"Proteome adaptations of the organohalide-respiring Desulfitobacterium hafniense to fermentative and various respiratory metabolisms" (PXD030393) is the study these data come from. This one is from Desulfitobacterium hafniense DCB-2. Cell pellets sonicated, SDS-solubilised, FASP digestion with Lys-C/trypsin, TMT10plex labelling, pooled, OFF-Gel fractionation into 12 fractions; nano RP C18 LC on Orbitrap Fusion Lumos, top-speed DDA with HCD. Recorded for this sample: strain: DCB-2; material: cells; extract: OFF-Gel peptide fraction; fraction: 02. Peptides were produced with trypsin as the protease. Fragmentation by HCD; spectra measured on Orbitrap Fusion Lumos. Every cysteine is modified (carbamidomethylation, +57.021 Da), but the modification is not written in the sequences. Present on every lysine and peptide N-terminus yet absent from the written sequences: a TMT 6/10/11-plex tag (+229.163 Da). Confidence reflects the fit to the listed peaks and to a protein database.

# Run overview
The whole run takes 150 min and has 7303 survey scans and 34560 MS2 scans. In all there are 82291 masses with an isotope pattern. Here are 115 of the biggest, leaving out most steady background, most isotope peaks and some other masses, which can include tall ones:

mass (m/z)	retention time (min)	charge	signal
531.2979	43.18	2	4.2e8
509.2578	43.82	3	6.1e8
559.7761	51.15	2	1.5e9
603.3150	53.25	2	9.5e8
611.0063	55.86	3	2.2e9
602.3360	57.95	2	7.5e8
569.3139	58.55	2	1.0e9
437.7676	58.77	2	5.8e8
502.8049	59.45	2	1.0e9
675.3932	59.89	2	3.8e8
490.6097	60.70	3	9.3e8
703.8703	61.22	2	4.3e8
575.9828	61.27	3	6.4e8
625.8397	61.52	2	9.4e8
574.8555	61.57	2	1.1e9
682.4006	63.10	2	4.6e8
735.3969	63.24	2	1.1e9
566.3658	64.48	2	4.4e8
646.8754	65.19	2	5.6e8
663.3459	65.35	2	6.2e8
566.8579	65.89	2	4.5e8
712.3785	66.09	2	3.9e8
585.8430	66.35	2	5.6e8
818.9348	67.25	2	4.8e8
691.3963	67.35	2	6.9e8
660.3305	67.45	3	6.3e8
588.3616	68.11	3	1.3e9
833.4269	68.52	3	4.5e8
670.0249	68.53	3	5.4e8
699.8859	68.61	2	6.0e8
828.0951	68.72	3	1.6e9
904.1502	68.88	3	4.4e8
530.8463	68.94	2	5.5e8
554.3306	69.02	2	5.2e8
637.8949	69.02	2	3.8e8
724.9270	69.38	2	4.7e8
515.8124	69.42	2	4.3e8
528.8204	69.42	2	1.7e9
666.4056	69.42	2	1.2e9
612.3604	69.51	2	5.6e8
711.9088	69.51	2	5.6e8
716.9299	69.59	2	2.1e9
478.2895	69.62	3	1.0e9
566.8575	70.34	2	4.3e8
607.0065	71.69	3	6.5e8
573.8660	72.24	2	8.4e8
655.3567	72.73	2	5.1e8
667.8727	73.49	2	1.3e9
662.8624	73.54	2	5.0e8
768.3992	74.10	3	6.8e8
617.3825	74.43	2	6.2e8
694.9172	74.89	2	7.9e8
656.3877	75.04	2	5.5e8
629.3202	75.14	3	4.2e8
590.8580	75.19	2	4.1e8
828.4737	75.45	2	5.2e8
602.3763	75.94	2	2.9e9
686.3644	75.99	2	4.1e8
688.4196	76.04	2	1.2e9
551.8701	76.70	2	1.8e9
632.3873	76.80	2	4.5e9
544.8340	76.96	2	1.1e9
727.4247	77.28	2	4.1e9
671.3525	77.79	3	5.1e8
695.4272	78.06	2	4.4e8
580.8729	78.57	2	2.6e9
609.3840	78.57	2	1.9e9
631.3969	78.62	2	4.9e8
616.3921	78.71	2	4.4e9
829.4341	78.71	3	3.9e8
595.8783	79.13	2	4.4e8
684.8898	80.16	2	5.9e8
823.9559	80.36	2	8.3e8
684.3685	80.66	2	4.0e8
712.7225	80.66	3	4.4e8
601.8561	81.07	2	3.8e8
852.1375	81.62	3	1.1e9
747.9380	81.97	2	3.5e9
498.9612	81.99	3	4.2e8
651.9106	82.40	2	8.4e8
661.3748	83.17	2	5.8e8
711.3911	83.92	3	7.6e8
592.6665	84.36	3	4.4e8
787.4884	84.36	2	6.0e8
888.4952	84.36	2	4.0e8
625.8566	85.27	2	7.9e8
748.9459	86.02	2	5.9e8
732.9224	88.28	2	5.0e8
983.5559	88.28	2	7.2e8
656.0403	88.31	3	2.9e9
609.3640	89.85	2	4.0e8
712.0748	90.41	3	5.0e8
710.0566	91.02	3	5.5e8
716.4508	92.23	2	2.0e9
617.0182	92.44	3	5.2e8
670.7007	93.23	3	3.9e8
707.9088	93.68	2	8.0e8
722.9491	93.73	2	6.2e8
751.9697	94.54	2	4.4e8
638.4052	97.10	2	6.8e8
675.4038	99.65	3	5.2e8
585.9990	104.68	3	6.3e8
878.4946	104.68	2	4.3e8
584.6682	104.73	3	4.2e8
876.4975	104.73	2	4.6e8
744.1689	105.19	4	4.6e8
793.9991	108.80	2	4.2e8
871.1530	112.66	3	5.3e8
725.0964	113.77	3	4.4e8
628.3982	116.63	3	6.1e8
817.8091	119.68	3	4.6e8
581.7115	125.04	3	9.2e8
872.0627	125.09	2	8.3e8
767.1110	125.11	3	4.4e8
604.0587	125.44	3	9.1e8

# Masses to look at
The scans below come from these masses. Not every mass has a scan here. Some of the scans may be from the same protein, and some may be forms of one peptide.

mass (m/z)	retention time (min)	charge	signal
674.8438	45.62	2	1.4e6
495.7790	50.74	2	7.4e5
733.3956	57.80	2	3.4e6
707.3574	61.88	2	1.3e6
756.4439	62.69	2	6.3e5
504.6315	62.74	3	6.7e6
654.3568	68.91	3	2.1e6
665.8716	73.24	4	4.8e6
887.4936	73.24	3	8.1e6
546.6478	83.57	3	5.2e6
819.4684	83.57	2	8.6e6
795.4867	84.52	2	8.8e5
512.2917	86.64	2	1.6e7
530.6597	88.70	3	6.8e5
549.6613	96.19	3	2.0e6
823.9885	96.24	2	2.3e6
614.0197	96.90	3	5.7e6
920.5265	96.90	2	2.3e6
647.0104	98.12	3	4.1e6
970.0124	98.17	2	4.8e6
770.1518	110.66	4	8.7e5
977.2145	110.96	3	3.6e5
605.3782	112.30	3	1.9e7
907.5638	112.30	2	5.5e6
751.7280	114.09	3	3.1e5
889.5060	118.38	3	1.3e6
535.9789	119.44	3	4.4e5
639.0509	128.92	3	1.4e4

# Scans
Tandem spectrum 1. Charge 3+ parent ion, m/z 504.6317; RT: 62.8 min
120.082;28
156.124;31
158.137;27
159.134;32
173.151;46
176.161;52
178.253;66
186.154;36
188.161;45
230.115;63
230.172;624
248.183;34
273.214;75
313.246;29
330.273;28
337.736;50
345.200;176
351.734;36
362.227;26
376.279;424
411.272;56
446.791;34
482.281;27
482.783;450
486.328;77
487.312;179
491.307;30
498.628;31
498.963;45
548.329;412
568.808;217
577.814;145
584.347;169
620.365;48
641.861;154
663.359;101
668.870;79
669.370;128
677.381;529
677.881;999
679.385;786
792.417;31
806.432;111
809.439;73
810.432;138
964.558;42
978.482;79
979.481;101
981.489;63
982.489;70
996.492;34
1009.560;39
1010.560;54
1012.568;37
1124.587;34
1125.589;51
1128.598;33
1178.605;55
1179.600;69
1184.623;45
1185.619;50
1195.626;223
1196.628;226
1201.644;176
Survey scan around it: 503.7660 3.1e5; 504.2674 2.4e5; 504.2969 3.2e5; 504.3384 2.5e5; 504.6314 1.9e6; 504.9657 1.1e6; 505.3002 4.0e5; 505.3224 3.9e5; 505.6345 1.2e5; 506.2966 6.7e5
Likeliest peptide: DKFDGDK, probability 99%
Source protein: DEAD/DEAH box helicase domain protein (Dhaf_0631, B8FV51)
Annotated peaks: immonium F 120.08, intact tag 230.17, b1 345.20, b2++ 351.73, y1 376.28, b4++ 482.78, y2 491.31, prec-H2O+++ 498.63, prec-H2O+++ isotope 498.96, y3 548.33, b6++ 568.81, y6++ 584.35, int(KFD) 620.37, y4 663.36, y5-H2O 792.42, y5 810.43, b4 964.56

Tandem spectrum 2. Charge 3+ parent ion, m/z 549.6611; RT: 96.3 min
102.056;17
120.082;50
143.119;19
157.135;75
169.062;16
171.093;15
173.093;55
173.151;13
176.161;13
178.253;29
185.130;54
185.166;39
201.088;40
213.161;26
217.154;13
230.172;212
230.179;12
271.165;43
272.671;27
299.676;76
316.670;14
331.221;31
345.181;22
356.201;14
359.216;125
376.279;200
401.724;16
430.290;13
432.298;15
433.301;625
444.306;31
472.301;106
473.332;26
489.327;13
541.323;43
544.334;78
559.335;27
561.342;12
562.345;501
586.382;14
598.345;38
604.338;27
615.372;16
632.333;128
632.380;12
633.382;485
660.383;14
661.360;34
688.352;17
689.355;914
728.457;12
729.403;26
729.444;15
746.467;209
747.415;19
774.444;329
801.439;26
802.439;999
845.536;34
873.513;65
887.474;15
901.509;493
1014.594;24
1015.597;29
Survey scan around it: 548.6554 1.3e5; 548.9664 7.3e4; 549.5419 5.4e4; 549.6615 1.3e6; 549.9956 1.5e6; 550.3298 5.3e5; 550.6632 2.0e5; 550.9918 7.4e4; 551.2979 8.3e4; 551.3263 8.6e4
Likeliest peptide: EICGLVLAEGK, probability 99%
Source protein: DEAD/DEAH box helicase domain protein (Dhaf_0631, B8FV51)
Annotated peaks: immonium E 102.06, int(LA-CO) 157.14, int(AE-CO) 173.09, int(LA) 185.13, int(LV-CO) 185.17, int(AE) 201.09, int(LV) 213.16, y2++ 217.15, intact tag 230.17, y3-H2O++ 272.67, a1 331.22, b1 359.22, y1 376.28, y2 433.30, a2 444.31, b2 472.30, y3-H2O 544.33, y3 562.35, a3 604.34, y4-H2O 615.37, b3 632.33, y4 633.38, a4 661.36, b4 689.36, y5-H2O 728.46, y5-NH3 729.44, y5 746.47, a5 774.44, b5 802.44, y6 845.54, a6 873.51, b6 901.51, b7 1014.59, b7 isotope 1015.60

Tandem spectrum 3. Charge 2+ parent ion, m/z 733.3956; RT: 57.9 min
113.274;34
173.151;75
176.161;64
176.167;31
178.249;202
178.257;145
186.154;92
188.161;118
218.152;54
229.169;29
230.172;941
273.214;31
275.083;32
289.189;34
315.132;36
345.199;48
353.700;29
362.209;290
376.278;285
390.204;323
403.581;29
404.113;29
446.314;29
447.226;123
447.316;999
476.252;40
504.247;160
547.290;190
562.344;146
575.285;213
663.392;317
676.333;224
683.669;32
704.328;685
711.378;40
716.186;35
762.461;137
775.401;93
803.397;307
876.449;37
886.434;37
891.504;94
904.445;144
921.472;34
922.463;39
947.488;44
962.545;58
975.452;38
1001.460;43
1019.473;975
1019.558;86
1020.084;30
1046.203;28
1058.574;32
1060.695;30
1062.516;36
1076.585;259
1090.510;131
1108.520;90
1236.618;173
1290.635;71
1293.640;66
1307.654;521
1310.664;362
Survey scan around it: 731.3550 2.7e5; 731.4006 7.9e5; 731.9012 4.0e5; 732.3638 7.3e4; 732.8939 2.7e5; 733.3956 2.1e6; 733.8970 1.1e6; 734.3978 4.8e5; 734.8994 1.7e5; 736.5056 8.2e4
Likeliest peptide: CGGAEVTDAK, probability 99%
Source protein: DEAD/DEAH box helicase domain protein (Dhaf_0631, B8FV51)
Annotated peaks: intact tag 230.17, int(GGAE) 315.13, a1 362.21, y1 376.28, b1 390.20, b2 447.23, y2 447.32, a3 476.25, b3 504.25, a4 547.29, y3 562.34, b4 575.29, y4 663.39, a5 676.33, b5 704.33, y5 762.46, a6 775.40, b6 803.40, a7 876.45, b7-H2O 886.43, y6 891.50, b7 904.45, y7 962.55, b8-H2O 1001.46, b8 1019.47, y8 1019.56, y9-H2O 1058.57, a9 1062.52, y9 1076.59, b9 1090.51

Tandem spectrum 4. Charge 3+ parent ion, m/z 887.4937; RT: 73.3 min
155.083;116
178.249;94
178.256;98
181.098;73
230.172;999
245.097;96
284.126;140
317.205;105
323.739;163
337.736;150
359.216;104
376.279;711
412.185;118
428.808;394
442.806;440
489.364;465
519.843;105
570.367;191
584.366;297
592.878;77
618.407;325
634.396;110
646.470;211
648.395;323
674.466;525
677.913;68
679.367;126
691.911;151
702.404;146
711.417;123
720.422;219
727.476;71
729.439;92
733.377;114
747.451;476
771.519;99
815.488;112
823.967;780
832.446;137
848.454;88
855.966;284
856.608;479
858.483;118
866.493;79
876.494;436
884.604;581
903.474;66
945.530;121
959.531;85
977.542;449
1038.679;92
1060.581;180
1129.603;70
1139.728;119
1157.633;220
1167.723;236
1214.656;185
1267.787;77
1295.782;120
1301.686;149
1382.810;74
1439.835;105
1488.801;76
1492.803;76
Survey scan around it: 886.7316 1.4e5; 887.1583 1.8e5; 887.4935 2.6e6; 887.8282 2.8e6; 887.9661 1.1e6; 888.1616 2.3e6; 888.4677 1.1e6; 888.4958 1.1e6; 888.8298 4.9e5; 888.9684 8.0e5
Likeliest peptide: SKPLPGEQSGPM(+15.99)TEEELK, probability 99%
Source protein: Cell envelope-related transcriptional attenuator (Dhaf_4100, B8FTL7)
Annotated peaks: int(PG) 155.08, intact tag 230.17, int(PM(+15.99)) 245.10, int(PGE) 284.13, b1 317.21, b2++ 337.74, y1 376.28, int(PGEQ) 412.19, b4++ 442.81, y2 489.36, b6++ 519.84, b7++ 584.37, y3 618.41, a2 646.47, b8++ 648.40, b2 674.47, b9++ 691.91, b10-H2O++ 711.42, b10++ 720.42, y4-H2O 729.44, y4 747.45, b3 771.52, a4 856.61, y5-H2O 858.48, y5 876.49, b4 884.60, y6-H2O 959.53, y6 977.54, b6 1038.68, y7-CH4SO 1060.58, a7 1139.73, y8-CH4SO 1157.63, b7 1167.72, y9-CH4SO 1214.66, a8 1267.79, b8 1295.78, y10-CH4SO 1301.69, b9 1382.81, b10 1439.84

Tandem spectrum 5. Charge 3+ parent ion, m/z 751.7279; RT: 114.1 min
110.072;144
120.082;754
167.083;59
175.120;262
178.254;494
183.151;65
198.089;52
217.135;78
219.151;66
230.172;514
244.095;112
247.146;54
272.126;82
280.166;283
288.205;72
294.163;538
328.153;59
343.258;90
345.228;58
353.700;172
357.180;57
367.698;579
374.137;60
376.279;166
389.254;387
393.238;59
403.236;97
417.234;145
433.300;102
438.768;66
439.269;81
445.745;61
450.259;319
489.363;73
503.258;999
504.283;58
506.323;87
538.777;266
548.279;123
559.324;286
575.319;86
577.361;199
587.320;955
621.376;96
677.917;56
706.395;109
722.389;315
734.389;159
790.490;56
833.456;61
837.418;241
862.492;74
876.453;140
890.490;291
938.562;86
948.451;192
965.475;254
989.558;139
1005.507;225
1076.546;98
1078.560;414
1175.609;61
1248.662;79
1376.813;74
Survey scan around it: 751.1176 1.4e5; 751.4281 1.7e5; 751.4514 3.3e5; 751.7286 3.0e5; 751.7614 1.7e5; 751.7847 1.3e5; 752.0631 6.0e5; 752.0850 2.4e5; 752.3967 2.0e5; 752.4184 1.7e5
Likeliest peptide: YGHFVGDAVLQDFADTLR, probability 99%
Source protein: Diguanylate cyclase (Dhaf_1751, B8FPY3)
Annotated peaks: immonium H 110.07, immonium F 120.08, y1 175.12, int(FV-CO) 219.15, intact tag 230.17, int(QD) 244.10, int(FV) 247.15, int(VGD) 272.13, y2 288.21, b3++ 294.16, int(LQD) 357.18, b4++ 367.70, y3 389.25, b1 393.24, b5++ 417.23, b6++ 445.75, b2 450.26, b7++ 503.26, y4 504.28, b8++ 538.78, a3 559.32, y5 575.32, b3 587.32, a4 706.40, y6 722.39, b4 734.39, b5 833.46, y7 837.42, y8-NH3 948.45, y8 965.48, b7 1005.51, b8 1076.55, y9 1078.56, b9 1175.61, y11 1248.66

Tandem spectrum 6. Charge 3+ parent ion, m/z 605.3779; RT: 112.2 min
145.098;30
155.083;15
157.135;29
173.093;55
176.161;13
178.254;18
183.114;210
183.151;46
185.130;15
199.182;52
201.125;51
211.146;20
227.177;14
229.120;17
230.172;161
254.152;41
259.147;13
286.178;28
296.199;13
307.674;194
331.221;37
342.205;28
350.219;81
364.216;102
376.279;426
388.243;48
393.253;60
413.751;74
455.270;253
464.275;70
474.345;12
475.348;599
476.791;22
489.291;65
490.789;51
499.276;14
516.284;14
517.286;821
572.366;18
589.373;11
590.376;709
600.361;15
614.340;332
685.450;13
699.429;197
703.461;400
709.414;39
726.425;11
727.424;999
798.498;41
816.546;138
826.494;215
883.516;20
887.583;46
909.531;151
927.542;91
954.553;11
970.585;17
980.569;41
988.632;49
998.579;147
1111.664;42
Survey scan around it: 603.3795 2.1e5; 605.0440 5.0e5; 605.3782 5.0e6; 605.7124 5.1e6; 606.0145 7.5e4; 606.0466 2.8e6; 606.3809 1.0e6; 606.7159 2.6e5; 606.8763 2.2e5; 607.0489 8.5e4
Likeliest peptide: TGEPIVTALIDVK, probability 99%
Source protein: Transcriptional regulator, AsnC family (Dhaf_2404, B8FTJ8)
Annotated peaks: int(TA-CO) 145.10, int(TA-H2O) 155.08, int(AL-CO) 157.14, int(TA) 173.09, int(VT-H2O) 183.11, int(PI-CO) 183.15, int(AL) 185.13, int(LI-CO) 199.18, int(VT) 201.13, int(PI) 211.15, int(LI) 227.18, int(ID) 229.12, intact tag 230.17, int(TAL) 286.18, b1 331.22, int(LID) 342.21, y1 376.28, b2 388.24, y2 475.35, a3 489.29, b3-H2O 499.28, b3 517.29, y3-H2O 572.37, y3 590.38, b4 614.34, y4-H2O 685.45, a5 699.43, y4 703.46, b5-H2O 709.41, b5 727.42, a6 798.50, y5 816.55, b6 826.49, y6 887.58, b7-H2O 909.53, b7 927.54, a8 970.59, b8-H2O 980.57, y7 988.63, b8 998.58, b9 1111.66

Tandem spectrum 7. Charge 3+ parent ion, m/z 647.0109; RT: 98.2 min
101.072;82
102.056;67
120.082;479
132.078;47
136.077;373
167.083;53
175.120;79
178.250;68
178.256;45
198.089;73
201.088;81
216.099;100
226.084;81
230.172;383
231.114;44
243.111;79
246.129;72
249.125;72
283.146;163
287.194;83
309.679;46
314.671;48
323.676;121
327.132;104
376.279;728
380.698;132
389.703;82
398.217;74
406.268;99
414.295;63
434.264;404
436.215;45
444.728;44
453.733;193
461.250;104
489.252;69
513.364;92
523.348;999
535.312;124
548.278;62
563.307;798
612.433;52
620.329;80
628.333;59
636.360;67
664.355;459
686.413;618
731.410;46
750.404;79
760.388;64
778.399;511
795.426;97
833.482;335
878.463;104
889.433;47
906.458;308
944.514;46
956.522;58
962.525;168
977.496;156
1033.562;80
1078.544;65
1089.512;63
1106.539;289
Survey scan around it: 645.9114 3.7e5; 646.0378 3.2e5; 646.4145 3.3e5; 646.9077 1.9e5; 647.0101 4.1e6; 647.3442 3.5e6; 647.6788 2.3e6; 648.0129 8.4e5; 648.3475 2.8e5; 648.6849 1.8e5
Likeliest peptide: GFETNQAEFYFK, probability 99%
Source protein: DEAD/DEAH box helicase domain protein (Dhaf_0631, B8FV51)
Annotated peaks: immonium Q 101.07, immonium E 102.06, immonium F 120.08, immonium Y 136.08, int(TN-H2O) 198.09, int(AE) 201.09, int(TN) 216.10, intact tag 230.17, int(NQ) 243.11, b1 287.19, y1 376.28, a2 406.27, b2 434.26, y2 523.35, a3 535.31, b3 563.31, a4 636.36, b4 664.36, y3 686.41, a5 750.40, b5-H2O 760.39, b5 778.40, y4 833.48, a6 878.46, b6-NH3 889.43, b6 906.46, y5-H2O 944.51, y5 962.53, b7 977.50, y6 1033.56, a8 1078.54, b8-NH3 1089.51, b8 1106.54

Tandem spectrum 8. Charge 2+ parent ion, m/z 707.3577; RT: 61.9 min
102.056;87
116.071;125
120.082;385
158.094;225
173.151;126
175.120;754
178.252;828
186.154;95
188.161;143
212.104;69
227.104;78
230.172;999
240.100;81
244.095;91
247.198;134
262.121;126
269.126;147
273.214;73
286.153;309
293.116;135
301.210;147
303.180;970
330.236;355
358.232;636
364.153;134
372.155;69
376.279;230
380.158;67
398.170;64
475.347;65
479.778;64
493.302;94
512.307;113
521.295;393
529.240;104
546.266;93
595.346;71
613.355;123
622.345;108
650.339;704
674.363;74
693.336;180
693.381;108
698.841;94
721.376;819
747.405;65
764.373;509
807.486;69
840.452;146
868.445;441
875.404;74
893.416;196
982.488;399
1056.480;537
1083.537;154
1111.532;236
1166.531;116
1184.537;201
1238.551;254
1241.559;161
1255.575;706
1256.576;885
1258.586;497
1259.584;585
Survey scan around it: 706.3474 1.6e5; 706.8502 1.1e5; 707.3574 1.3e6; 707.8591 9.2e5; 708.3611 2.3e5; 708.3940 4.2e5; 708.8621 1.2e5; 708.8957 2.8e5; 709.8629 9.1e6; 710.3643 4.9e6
Likeliest peptide: QYEAFNEQR, probability 99%
Source protein: Non-specific serine/threonine protein kinase (Dhaf_2499, B8FUB3)
Annotated peaks: immonium E 102.06, immonium F 120.08, y1-NH3 158.09, y1 175.12, intact tag 230.17, int(NE) 244.10, int(FN) 262.12, y2-NH3 286.15, int(YE) 293.12, y2 303.18, a1 330.24, b1 358.23, int(YEA) 364.15, int(NEQ) 372.16, a2 493.30, b2 521.30, y4-NH3 529.24, y4 546.27, a3 622.35, b3 650.34, y5 693.34, a4 693.38, prec-NH3++ 698.84, b4 721.38, y6 764.37, a5 840.45, b5 868.45, y7-H2O 875.40, y7 893.42, b6 982.49, y8 1056.48, a7 1083.54, b7 1111.53

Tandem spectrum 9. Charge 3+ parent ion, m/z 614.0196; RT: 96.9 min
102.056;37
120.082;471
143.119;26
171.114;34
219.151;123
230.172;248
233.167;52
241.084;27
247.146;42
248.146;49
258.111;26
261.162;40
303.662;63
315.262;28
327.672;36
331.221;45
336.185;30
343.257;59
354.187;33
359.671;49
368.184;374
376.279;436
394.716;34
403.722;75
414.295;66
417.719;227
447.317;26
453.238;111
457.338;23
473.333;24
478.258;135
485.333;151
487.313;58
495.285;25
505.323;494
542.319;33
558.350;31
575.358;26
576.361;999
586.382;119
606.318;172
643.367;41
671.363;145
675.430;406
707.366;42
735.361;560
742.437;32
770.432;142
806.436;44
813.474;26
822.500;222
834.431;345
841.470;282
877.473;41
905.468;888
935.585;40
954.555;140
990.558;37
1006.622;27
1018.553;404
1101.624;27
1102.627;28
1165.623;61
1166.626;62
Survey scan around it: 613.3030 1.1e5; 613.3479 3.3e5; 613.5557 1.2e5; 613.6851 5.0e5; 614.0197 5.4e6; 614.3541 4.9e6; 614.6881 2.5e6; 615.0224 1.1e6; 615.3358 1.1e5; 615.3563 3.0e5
Likeliest peptide: TM(+15.99)QEVALFVAEK, probability 99%
Source protein: Transcriptional regulator, AsnC family (Dhaf_2404, B8FTJ8)
Annotated peaks: immonium E 102.06, immonium F 120.08, int(VA-CO) 143.12, int(VA) 171.11, int(FV-CO) 219.15, intact tag 230.17, int(LF-CO) 233.17, int(FV) 247.15, int(QE) 258.11, int(LF) 261.16, b1 331.22, y1 376.28, b2 478.26, y2-H2O 487.31, y2 505.32, b3-CH4SO 542.32, y3-H2O 558.35, y3 576.36, b3 606.32, b4-CH4SO 671.36, y4 675.43, a4 707.37, b4 735.36, b5-CH4SO 770.43, a5 806.44, y5 822.50, b5 834.43, b6-CH4SO 841.47, a6 877.47, b6 905.47, y6 935.59, b7-CH4SO 954.56, a7 990.56, y7 1006.62, b7 1018.55, b8-CH4SO 1101.62, b8-CH4SO isotope 1102.63, b8 1165.62, b8 isotope 1166.63

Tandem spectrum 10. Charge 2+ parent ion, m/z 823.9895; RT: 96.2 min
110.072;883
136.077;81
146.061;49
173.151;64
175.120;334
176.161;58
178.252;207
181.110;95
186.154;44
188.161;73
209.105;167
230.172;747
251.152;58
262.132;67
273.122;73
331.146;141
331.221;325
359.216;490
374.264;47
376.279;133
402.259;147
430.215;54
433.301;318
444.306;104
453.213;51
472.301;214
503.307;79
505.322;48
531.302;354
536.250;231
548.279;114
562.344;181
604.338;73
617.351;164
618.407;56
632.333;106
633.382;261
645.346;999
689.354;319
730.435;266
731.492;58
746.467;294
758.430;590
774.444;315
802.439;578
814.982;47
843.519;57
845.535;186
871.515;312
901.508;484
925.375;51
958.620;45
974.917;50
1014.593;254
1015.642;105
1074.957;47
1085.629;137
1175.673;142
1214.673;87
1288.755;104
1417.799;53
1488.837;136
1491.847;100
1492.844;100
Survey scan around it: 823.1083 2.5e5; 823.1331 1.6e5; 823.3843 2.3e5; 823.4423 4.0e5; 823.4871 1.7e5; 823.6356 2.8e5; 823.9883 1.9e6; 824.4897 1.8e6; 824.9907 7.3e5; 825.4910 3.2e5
The same neutral mass as scan 2, at another charge and at about the same time. Shared peaks include scan 2's b6, b7, y1, y2, y3, y4, y5 and y6.
Likeliest peptide: EICGLVLAEGK, probability 99%
Source protein: DEAD/DEAH box helicase domain protein (Dhaf_0631, B8FV51)
Annotated peaks: intact tag 230.17, int(ICG) 331.15, a1 331.22, b1 359.22, y1 376.28, int(CGLV) 430.22, y2 433.30, a2 444.31, b2 472.30, y3 562.34, a3 604.34, b3 632.33, y4 633.38, b4 689.35, y5 746.47, a5 774.44, b5 802.44, prec-H2O++ 814.98, y6 845.54, b6 901.51, y7 958.62, b7 1014.59, y8 1015.64, b8 1085.63, y9 1175.67, b9 1214.67, y10 1288.76

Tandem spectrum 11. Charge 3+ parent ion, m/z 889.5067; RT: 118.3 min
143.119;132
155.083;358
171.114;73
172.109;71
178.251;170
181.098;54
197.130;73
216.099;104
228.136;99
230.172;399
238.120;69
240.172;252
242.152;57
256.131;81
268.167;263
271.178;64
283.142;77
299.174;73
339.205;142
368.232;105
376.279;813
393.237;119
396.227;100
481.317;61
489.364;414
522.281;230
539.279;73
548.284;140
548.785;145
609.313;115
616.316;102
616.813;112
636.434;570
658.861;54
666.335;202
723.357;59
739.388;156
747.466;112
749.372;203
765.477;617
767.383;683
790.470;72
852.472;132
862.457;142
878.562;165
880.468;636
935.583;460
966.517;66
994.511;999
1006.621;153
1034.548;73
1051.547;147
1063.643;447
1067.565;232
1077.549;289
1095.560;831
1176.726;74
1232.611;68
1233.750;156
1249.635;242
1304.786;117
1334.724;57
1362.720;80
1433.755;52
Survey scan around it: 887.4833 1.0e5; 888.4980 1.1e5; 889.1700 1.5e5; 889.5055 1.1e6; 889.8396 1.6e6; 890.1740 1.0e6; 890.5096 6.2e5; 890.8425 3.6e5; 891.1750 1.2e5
Likeliest peptide: YESGTLNTPGIAGLGAGIEFIK, probability 99%
Source protein: cysteine desulfurase (Dhaf_1038, B8FZM4)
Annotated peaks: int(GI-CO) 143.12, int(PG) 155.08, int(GI) 171.11, int(NT) 216.10, int(LN) 228.14, intact tag 230.17, int(TPG-H2O) 238.12, int(GIA) 242.15, int(TPG) 256.13, int(PGI) 268.17, int(GIAG) 299.17, int(PGIA) 339.21, y1 376.28, b1 393.24, int(PGIAG) 396.23, y2 489.36, b2 522.28, b3 609.31, y3 636.43, b4 666.34, a5 739.39, y4-H2O 747.47, b5-H2O 749.37, y4 765.48, b5 767.38, a6 852.47, b6-H2O 862.46, y5 878.56, b6 880.47, y6 935.58, a7 966.52, b7 994.51, y7 1006.62, y8 1063.64, a8 1067.57, b8-H2O 1077.55, b8 1095.56, y9 1176.73, b10-NH3 1232.61, y10 1233.75, b10 1249.64, y11 1304.79, a11 1334.72, b11 1362.72, b12 1433.76

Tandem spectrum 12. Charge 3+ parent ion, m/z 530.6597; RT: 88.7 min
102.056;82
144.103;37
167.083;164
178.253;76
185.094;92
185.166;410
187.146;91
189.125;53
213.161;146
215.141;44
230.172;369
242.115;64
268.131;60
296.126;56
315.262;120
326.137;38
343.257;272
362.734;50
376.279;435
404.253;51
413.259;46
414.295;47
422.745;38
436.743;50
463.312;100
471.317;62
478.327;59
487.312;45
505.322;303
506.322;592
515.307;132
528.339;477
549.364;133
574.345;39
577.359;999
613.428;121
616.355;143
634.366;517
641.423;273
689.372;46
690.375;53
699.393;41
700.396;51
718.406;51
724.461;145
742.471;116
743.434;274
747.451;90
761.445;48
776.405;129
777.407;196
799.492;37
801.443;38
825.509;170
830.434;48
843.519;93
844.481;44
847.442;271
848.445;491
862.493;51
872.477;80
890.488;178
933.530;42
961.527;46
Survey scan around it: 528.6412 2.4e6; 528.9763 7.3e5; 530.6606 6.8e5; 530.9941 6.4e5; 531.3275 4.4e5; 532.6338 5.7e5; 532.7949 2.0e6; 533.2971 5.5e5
Likeliest peptide: LLTQGTIEEK, probability 99%
Source protein: Non-specific serine/threonine protein kinase (Dhaf_2499, B8FUB3)
Annotated peaks: immonium E 102.06, intact tag 230.17, a1 315.26, b1 343.26, y1 376.28, y2-H2O 487.31, y2 505.32, y3-H2O 616.36, y3 634.37, b5-H2O 724.46, b5 742.47, y4 747.45, b6-H2O 825.51, b6 843.52

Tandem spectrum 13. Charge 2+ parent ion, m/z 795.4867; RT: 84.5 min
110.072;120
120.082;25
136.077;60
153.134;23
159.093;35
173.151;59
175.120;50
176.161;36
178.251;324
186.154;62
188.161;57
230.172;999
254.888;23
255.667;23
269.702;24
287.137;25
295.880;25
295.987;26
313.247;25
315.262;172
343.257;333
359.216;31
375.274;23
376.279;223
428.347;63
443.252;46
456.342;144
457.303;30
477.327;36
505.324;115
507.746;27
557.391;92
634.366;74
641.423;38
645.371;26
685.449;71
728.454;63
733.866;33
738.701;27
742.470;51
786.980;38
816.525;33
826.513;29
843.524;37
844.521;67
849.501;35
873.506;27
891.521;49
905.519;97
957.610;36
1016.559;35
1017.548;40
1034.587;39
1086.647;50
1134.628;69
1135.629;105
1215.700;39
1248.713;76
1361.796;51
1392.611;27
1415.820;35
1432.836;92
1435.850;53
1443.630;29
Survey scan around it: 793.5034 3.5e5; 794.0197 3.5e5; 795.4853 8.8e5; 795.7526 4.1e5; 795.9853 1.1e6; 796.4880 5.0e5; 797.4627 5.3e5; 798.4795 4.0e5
The same neutral mass as scan 12, in a different charge state, but 4 min earlier. Shared peaks include that scan's b1, b5, b6, y1, y2 and y3.
Likeliest peptide: LLTQGTIEEK, probability 99%
Source protein: Non-specific serine/threonine protein kinase (Dhaf_2499, B8FUB3)
Annotated peaks: intact tag 230.17, int(TQG) 287.14, a1 315.26, b1 343.26, y1 376.28, a2 428.35, b2 456.34, y2 505.32, b3 557.39, y3 634.37, b4 685.45, b5 742.47, prec-NH3++ 786.98, b6 843.52, y6 905.52, y7-NH3 1016.56, y8 1134.63

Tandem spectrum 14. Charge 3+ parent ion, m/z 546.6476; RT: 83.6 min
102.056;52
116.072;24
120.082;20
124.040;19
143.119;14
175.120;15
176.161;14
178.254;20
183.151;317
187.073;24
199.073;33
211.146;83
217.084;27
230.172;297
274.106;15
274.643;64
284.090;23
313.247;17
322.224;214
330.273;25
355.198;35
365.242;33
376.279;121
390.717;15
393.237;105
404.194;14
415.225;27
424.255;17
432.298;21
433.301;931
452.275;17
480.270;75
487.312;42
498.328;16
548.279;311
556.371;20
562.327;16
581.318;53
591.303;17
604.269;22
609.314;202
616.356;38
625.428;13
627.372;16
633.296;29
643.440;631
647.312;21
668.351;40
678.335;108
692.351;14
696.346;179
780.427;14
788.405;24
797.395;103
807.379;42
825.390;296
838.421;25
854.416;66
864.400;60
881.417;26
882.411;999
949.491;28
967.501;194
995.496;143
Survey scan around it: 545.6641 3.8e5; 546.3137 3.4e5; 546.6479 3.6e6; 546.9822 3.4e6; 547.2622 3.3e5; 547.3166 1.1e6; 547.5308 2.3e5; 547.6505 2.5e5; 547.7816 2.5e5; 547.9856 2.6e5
Likeliest peptide: YSESEGLPLGK, probability 99%
Source protein: DEAD/DEAH box helicase domain protein (Dhaf_0631, B8FV51)
Annotated peaks: immonium E 102.06, int(LP-CO) 183.15, int(EG) 187.07, int(SE-H2O) 199.07, int(LP) 211.15, int(SE) 217.08, intact tag 230.17, int(SEG) 274.11, y4++ 322.22, a1 365.24, y1 376.28, b1 393.24, y2 433.30, a2 452.28, b2 480.27, a3 581.32, b3-H2O 591.30, b3 609.31, y4-H2O 625.43, y4 643.44, a4 668.35, b4-H2O 678.34, b4 696.35, a5 797.40, b5-H2O 807.38, b5 825.39, a6 854.42, b6-H2O 864.40, b6 882.41, a7 967.50, b7 995.50

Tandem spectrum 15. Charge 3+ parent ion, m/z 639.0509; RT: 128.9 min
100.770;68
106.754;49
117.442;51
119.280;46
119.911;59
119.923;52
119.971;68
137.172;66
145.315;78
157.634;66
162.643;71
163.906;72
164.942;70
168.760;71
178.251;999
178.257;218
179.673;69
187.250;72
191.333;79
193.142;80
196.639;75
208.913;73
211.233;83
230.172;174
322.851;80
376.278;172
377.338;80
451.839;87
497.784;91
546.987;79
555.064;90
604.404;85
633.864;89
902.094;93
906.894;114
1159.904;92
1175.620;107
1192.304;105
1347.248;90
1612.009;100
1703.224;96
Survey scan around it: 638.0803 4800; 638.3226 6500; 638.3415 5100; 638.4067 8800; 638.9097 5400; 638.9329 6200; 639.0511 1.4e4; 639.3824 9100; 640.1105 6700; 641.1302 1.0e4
Likeliest peptide: unidentified

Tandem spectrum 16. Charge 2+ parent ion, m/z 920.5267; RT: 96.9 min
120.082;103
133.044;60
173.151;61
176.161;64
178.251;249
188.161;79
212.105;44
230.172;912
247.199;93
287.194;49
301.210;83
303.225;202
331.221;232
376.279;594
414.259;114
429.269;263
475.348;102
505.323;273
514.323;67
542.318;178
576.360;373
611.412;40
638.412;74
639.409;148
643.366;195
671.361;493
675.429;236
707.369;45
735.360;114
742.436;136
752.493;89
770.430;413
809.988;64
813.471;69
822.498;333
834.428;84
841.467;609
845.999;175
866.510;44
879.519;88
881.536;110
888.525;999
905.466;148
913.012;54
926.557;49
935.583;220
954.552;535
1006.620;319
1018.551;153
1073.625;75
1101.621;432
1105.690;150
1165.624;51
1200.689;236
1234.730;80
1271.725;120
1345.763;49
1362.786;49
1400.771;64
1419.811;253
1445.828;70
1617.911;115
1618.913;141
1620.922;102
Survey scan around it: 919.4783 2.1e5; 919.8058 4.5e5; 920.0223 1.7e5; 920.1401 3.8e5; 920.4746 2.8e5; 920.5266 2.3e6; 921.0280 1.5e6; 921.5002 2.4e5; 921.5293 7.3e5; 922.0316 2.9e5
The same neutral mass as scan 9, at another charge and at about the same time. The peaks in common include that scan's b8, y1, y2, y3, y4, y5, y6 and y7.
Likeliest peptide: TM(+15.99)QEVALFVAEK, probability 99%
Source protein: Transcriptional regulator, AsnC family (Dhaf_2404, B8FTJ8)
Annotated peaks: immonium F 120.08, intact tag 230.17, a1 303.23, b1 331.22, y1 376.28, b2-CH4SO 414.26, y2 505.32, b3-CH4SO 542.32, y3 576.36, b4-CH4SO 671.36, y4 675.43, a4 707.37, b4 735.36, b5-CH4SO 770.43, y5 822.50, b5 834.43, b6-CH4SO 841.47, prec-CH4SO++ 888.53, b6 905.47, y6 935.58, b7-CH4SO 954.55, y7 1006.62, b7 1018.55, b8-CH4SO 1101.62, y8 1105.69, b8 1165.62, b9-CH4SO 1200.69, y9 1234.73, b10-CH4SO 1271.73, y10-NH3 1345.76, y10 1362.79, b11-CH4SO 1400.77, y11-CH4SO 1445.83

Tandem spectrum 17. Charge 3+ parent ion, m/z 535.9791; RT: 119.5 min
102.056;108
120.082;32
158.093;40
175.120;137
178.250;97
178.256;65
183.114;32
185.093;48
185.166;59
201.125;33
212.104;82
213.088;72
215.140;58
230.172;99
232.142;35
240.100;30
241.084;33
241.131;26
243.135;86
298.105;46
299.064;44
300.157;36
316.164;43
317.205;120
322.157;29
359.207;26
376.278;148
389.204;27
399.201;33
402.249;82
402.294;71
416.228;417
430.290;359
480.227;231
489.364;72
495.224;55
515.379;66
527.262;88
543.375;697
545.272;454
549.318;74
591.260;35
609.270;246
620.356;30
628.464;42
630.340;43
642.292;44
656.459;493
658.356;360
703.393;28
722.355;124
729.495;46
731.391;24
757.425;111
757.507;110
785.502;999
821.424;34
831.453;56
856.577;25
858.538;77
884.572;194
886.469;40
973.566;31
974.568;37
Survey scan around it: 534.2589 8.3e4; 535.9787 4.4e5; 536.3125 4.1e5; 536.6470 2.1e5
Likeliest peptide: none found

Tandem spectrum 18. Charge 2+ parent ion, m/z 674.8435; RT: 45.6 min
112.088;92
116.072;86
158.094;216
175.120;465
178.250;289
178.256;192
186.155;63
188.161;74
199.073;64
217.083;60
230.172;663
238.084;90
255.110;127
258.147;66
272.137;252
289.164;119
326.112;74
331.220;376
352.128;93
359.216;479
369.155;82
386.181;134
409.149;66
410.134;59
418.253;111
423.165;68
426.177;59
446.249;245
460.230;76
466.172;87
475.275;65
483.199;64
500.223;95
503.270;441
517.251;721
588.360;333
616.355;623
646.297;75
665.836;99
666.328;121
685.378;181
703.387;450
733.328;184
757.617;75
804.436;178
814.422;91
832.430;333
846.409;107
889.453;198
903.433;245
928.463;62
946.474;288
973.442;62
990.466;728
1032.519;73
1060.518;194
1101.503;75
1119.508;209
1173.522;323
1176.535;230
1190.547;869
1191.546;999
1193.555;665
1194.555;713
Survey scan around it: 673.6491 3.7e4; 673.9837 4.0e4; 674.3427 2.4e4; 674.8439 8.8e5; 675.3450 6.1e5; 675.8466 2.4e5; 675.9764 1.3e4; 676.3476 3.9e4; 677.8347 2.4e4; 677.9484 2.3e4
Likeliest peptide: ESGLSEGGNNR, probability 99%
Source protein: Transcriptional regulator, CdaR (Dhaf_0545, B8FUW6)
Annotated peaks: immonium R-NH3 112.09, y1-NH3 158.09, y1 175.12, int(SE-H2O) 199.07, int(SE) 217.08, intact tag 230.17, int(SGL) 258.15, y2-NH3 272.14, y2 289.16, a1 331.22, b1 359.22, y3-NH3 386.18, a2 418.25, b2 446.25, y4 460.23, a3 475.28, y5-NH3 500.22, b3 503.27, y5 517.25, a4 588.36, b4 616.36, y6 646.30, prec-H2O++ 665.84, prec-NH3++ 666.33, b5-H2O 685.38, b5 703.39, y7 733.33, a6 804.44, b6-H2O 814.42, b6 832.43, y8 846.41, b7 889.45, y9 903.43, b8-H2O 928.46, b8 946.47, y10-NH3 973.44, y10 990.47, a9 1032.52, b9 1060.52

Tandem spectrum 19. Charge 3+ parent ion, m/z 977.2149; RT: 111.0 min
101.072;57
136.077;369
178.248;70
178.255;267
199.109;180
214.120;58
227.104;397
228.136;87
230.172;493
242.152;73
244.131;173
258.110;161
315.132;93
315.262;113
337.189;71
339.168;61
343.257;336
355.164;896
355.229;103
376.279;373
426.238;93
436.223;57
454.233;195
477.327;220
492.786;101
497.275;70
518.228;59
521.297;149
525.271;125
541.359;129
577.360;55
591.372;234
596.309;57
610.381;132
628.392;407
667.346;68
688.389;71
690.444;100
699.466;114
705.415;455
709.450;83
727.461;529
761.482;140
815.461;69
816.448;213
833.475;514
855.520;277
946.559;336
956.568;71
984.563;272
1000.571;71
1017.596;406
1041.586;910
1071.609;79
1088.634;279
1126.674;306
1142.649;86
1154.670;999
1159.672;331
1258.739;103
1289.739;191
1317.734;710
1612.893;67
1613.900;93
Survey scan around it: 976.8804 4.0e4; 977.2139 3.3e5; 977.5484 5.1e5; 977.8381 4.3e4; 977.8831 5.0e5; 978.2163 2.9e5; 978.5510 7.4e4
Likeliest peptide: LPTSVQEGLYPEQVAAAIQNNTK, probability 99%
Source protein: cysteine desulfurase (Dhaf_1038, B8FZM4)
Annotated peaks: immonium Q 101.07, immonium Y 136.08, int(PT) 199.11, int(AAA) 214.12, int(PE) 227.10, int(VQ) 228.14, intact tag 230.17, int(IQ) 242.15, int(QE) 258.11, int(QEG) 315.13, a1 315.26, b1 343.26, int(PEQ) 355.16, y1 376.28, int(PEQV) 454.23, y2 477.33, int(YPEQ) 518.23, int(PEQVA) 525.27, b3 541.36, y3 591.37, int(PEQVAA) 596.31, b4-H2O 610.38, b4 628.39, y4-NH3 688.39, a5 699.47, y4 705.42, b5-H2O 709.45, b5 727.46, y5-H2O 815.46, y5-NH3 816.45, y5 833.48, b6 855.52, y6 946.56, a7 956.57, b7 984.56, y7-NH3 1000.57, y7 1017.60, b8 1041.59, y8-NH3 1071.61, y8 1088.63, a9 1126.67, y9-NH3 1142.65, b9 1154.67, y9 1159.67, y10 1258.74, a10 1289.74, b10 1317.73, y13 1612.89, y13 isotope 1613.90

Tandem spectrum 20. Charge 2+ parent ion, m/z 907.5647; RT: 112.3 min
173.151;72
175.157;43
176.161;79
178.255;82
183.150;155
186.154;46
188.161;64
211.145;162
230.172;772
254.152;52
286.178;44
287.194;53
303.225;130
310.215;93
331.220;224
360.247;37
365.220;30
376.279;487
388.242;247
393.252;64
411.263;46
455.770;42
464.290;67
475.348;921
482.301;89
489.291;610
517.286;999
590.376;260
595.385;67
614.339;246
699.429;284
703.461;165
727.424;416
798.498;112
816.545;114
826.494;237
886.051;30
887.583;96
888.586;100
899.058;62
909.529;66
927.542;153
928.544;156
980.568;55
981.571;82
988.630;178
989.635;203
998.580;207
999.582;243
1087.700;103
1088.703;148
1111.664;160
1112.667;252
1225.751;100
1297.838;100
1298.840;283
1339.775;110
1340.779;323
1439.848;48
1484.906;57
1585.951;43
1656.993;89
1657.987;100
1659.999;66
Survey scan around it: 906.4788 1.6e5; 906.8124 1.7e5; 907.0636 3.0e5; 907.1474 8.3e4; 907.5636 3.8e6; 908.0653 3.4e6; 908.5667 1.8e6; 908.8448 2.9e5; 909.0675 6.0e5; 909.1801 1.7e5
The same neutral mass as scan 6, in a different charge state and at about the same time. Shared peaks include that scan's b9, y1, y2, y3, y4, y5, y6 and y7.
Likeliest peptide: TGEPIVTALIDVK, probability 99%
Source protein: Transcriptional regulator, AsnC family (Dhaf_2404, B8FTJ8)
Annotated peaks: int(PI-CO) 183.15, int(PI) 211.15, intact tag 230.17, int(TAL) 286.18, a1 303.23, int(PIV) 310.22, b1 331.22, a2 360.25, y1 376.28, b2 388.24, int(PIVT) 411.26, y2 475.35, int(PIVTA) 482.30, a3 489.29, b3 517.29, y3 590.38, int(PIVTAL) 595.39, b4 614.34, a5 699.43, y4 703.46, b5 727.42, a6 798.50, y5 816.55, b6 826.49, y6 887.58, y6 isotope 888.59, b7-H2O 909.53, b7 927.54, b7 isotope 928.54, b8-H2O 980.57, y7 988.63, y7 isotope 989.64, b8 998.58, b8 isotope 999.58, y8 1087.70, b9 1111.66, y10 1297.84, b11 1339.78

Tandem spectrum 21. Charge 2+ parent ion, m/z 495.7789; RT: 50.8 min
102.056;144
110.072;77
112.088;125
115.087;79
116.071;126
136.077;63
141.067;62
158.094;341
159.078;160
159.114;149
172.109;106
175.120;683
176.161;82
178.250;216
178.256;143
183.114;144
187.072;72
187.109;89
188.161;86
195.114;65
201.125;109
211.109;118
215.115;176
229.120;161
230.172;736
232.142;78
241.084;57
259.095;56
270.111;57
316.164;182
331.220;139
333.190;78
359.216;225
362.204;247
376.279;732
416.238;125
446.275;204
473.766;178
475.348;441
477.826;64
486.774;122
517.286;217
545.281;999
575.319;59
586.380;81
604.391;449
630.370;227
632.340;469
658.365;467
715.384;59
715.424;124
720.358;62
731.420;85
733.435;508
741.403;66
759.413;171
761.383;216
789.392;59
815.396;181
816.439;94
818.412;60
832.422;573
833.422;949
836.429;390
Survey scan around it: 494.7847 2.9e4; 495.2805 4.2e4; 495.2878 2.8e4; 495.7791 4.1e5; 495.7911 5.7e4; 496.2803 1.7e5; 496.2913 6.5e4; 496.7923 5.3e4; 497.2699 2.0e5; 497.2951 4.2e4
Likeliest peptide: EGELTGR, probability 99%
Source protein: Fumarate reductase/succinate dehydrogenase flavoprotein domain protein (Dhaf_2984, B8FYT4)
Annotated peaks: immonium E 102.06, immonium R-NH3 112.09, y1-NH3 158.09, y1 175.12, y2-NH3 215.12, intact tag 230.17, y2 232.14, y3-NH3 316.16, a1 331.22, y3 333.19, b1 359.22, b2 416.24, y4 446.28, prec-H2O++ 486.77, a3 517.29, b3 545.28, y5 575.32, a4 630.37, y6 632.34, b4 658.37, a5 731.42, b5-H2O 741.40, b5 759.41, b6 816.44

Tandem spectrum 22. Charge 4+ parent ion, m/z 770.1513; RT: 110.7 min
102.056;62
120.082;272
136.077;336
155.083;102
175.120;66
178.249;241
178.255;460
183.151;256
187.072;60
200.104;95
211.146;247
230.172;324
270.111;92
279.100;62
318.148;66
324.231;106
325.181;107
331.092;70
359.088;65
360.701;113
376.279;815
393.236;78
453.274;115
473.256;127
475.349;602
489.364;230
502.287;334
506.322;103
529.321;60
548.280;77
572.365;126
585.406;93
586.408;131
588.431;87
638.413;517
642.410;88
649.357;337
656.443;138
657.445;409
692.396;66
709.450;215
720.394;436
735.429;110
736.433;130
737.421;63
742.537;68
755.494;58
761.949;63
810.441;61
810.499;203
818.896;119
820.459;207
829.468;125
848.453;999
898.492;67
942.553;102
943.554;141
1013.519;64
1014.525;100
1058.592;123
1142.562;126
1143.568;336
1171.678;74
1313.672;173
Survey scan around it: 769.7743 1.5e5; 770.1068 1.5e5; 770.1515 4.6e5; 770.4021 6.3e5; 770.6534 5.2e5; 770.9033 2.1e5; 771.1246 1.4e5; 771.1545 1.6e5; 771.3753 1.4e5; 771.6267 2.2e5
Likeliest peptide: unknown

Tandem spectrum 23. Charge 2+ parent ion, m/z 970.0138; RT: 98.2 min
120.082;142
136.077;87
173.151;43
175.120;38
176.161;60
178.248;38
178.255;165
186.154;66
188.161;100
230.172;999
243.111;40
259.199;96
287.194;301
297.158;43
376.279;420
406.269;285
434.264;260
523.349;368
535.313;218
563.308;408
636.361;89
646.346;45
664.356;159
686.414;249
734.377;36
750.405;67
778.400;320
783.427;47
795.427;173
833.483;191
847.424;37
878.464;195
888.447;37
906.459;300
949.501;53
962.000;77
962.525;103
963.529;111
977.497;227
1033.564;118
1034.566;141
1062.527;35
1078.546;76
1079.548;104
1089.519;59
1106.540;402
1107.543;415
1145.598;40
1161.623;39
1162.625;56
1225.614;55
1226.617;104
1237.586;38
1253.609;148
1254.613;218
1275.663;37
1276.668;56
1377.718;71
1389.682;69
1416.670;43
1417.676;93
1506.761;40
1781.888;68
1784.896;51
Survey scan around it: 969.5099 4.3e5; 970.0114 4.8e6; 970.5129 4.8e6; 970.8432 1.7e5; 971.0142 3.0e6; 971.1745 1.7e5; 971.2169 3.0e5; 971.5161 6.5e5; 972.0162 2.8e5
Same neutral mass as scan 7, in a different charge state and at about the same time. Shared peaks include that scan's b7, b8, y1, y2, y3, y4, y5 and y6.
Likeliest peptide: GFETNQAEFYFK, probability 99%
Source protein: DEAD/DEAH box helicase domain protein (Dhaf_0631, B8FV51)
Annotated peaks: immonium F 120.08, immonium Y 136.08, intact tag 230.17, int(NQ) 243.11, a1 259.20, b1 287.19, y1 376.28, a2 406.27, b2 434.26, y2 523.35, a3 535.31, b3 563.31, a4 636.36, b4-H2O 646.35, b4 664.36, y3 686.41, a5 750.41, b5 778.40, y4 833.48, a6 878.46, b6-H2O 888.45, b6 906.46, a7 949.50, y5 962.53, y5 isotope 963.53, b7 977.50, y6 1033.56, y6 isotope 1034.57, a8 1078.55, b8-NH3 1089.52, b8 1106.54, b8 isotope 1107.54, y7 1161.62, y7 isotope 1162.63, a9 1225.61, b9 1253.61, b9 isotope 1254.61, y8 1275.66, y8 isotope 1276.67, b10 1416.67

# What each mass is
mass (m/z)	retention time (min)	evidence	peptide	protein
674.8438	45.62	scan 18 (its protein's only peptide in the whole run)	ESGLSEGGNNR	Transcriptional regulator, CdaR (B8FUW6) (rests on one peptide)
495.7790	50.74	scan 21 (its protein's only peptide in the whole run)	EGELTGR	Fumarate reductase/succinate dehydrogenase flavoprotein domain protein (B8FYT4) (rests on one peptide)
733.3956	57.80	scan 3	CGGAEVTDAK	DEAD/DEAH box helicase domain protein (B8FV51)
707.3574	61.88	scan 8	QYEAFNEQR	Non-specific serine/threonine protein kinase (B8FUB3)
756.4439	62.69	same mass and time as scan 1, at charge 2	DKFDGDK	DEAD/DEAH box helicase domain protein (B8FV51)
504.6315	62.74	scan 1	DKFDGDK	DEAD/DEAH box helicase domain protein (B8FV51)
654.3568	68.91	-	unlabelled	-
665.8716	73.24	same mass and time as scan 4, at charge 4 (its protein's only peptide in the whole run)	SKPLPGEQSGPM(+15.99)TEEELK	Cell envelope-related transcriptional attenuator (B8FTL7) (rests on one peptide)
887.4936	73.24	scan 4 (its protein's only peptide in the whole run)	SKPLPGEQSGPM(+15.99)TEEELK	Cell envelope-related transcriptional attenuator (B8FTL7) (rests on one peptide)
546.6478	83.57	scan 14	YSESEGLPLGK	DEAD/DEAH box helicase domain protein (B8FV51)
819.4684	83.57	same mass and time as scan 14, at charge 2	YSESEGLPLGK	DEAD/DEAH box helicase domain protein (B8FV51)
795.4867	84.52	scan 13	LLTQGTIEEK	Non-specific serine/threonine protein kinase (B8FUB3)
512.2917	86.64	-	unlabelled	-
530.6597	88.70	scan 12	LLTQGTIEEK	Non-specific serine/threonine protein kinase (B8FUB3)
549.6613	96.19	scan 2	EICGLVLAEGK	DEAD/DEAH box helicase domain protein (B8FV51)
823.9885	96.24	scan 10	EICGLVLAEGK	DEAD/DEAH box helicase domain protein (B8FV51)
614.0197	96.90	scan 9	TM(+15.99)QEVALFVAEK	Transcriptional regulator, AsnC family (B8FTJ8)
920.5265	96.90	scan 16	TM(+15.99)QEVALFVAEK	Transcriptional regulator, AsnC family (B8FTJ8)
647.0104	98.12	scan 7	GFETNQAEFYFK	DEAD/DEAH box helicase domain protein (B8FV51)
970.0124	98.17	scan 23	GFETNQAEFYFK	DEAD/DEAH box helicase domain protein (B8FV51)
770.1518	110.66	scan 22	unlabelled	-
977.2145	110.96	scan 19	LPTSVQEGLYPEQVAAAIQNNTK	cysteine desulfurase (B8FZM4)
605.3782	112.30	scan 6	TGEPIVTALIDVK	Transcriptional regulator, AsnC family (B8FTJ8)
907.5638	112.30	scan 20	TGEPIVTALIDVK	Transcriptional regulator, AsnC family (B8FTJ8)
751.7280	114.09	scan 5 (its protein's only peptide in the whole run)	YGHFVGDAVLQDFADTLR	Diguanylate cyclase (B8FPY3) (rests on one peptide)
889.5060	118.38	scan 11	YESGTLNTPGIAGLGAGIEFIK	cysteine desulfurase (B8FZM4)
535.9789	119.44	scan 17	unlabelled	-
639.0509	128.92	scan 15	unlabelled	-

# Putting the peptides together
- Scans 1, 2, 3, 7, 10, 14 and 23: 5 peptides of DEAD/DEAH box helicase domain protein (Dhaf_0631, B8FV51). These scans cover residues 552-562, 804-810, 1251-1261, 1353-1364 and 1480-1489 of its 1740 residues.
- Scans 6, 9, 16 and 20: 2 peptides of Transcriptional regulator, AsnC family (Dhaf_2404, B8FTJ8). These scans cover residues 60-72 and 114-125 of its 165 residues.
- Scans 8, 12 and 13: 2 peptides of Non-specific serine/threonine protein kinase (Dhaf_2499, B8FUB3). These scans cover residues 209-217 and 1035-1044 of its 1082 residues.
- Scans 11 and 19: 2 peptides of cysteine desulfurase (Dhaf_1038, B8FZM4). These scans cover residues 117-139 and 243-264 of its 382 residues.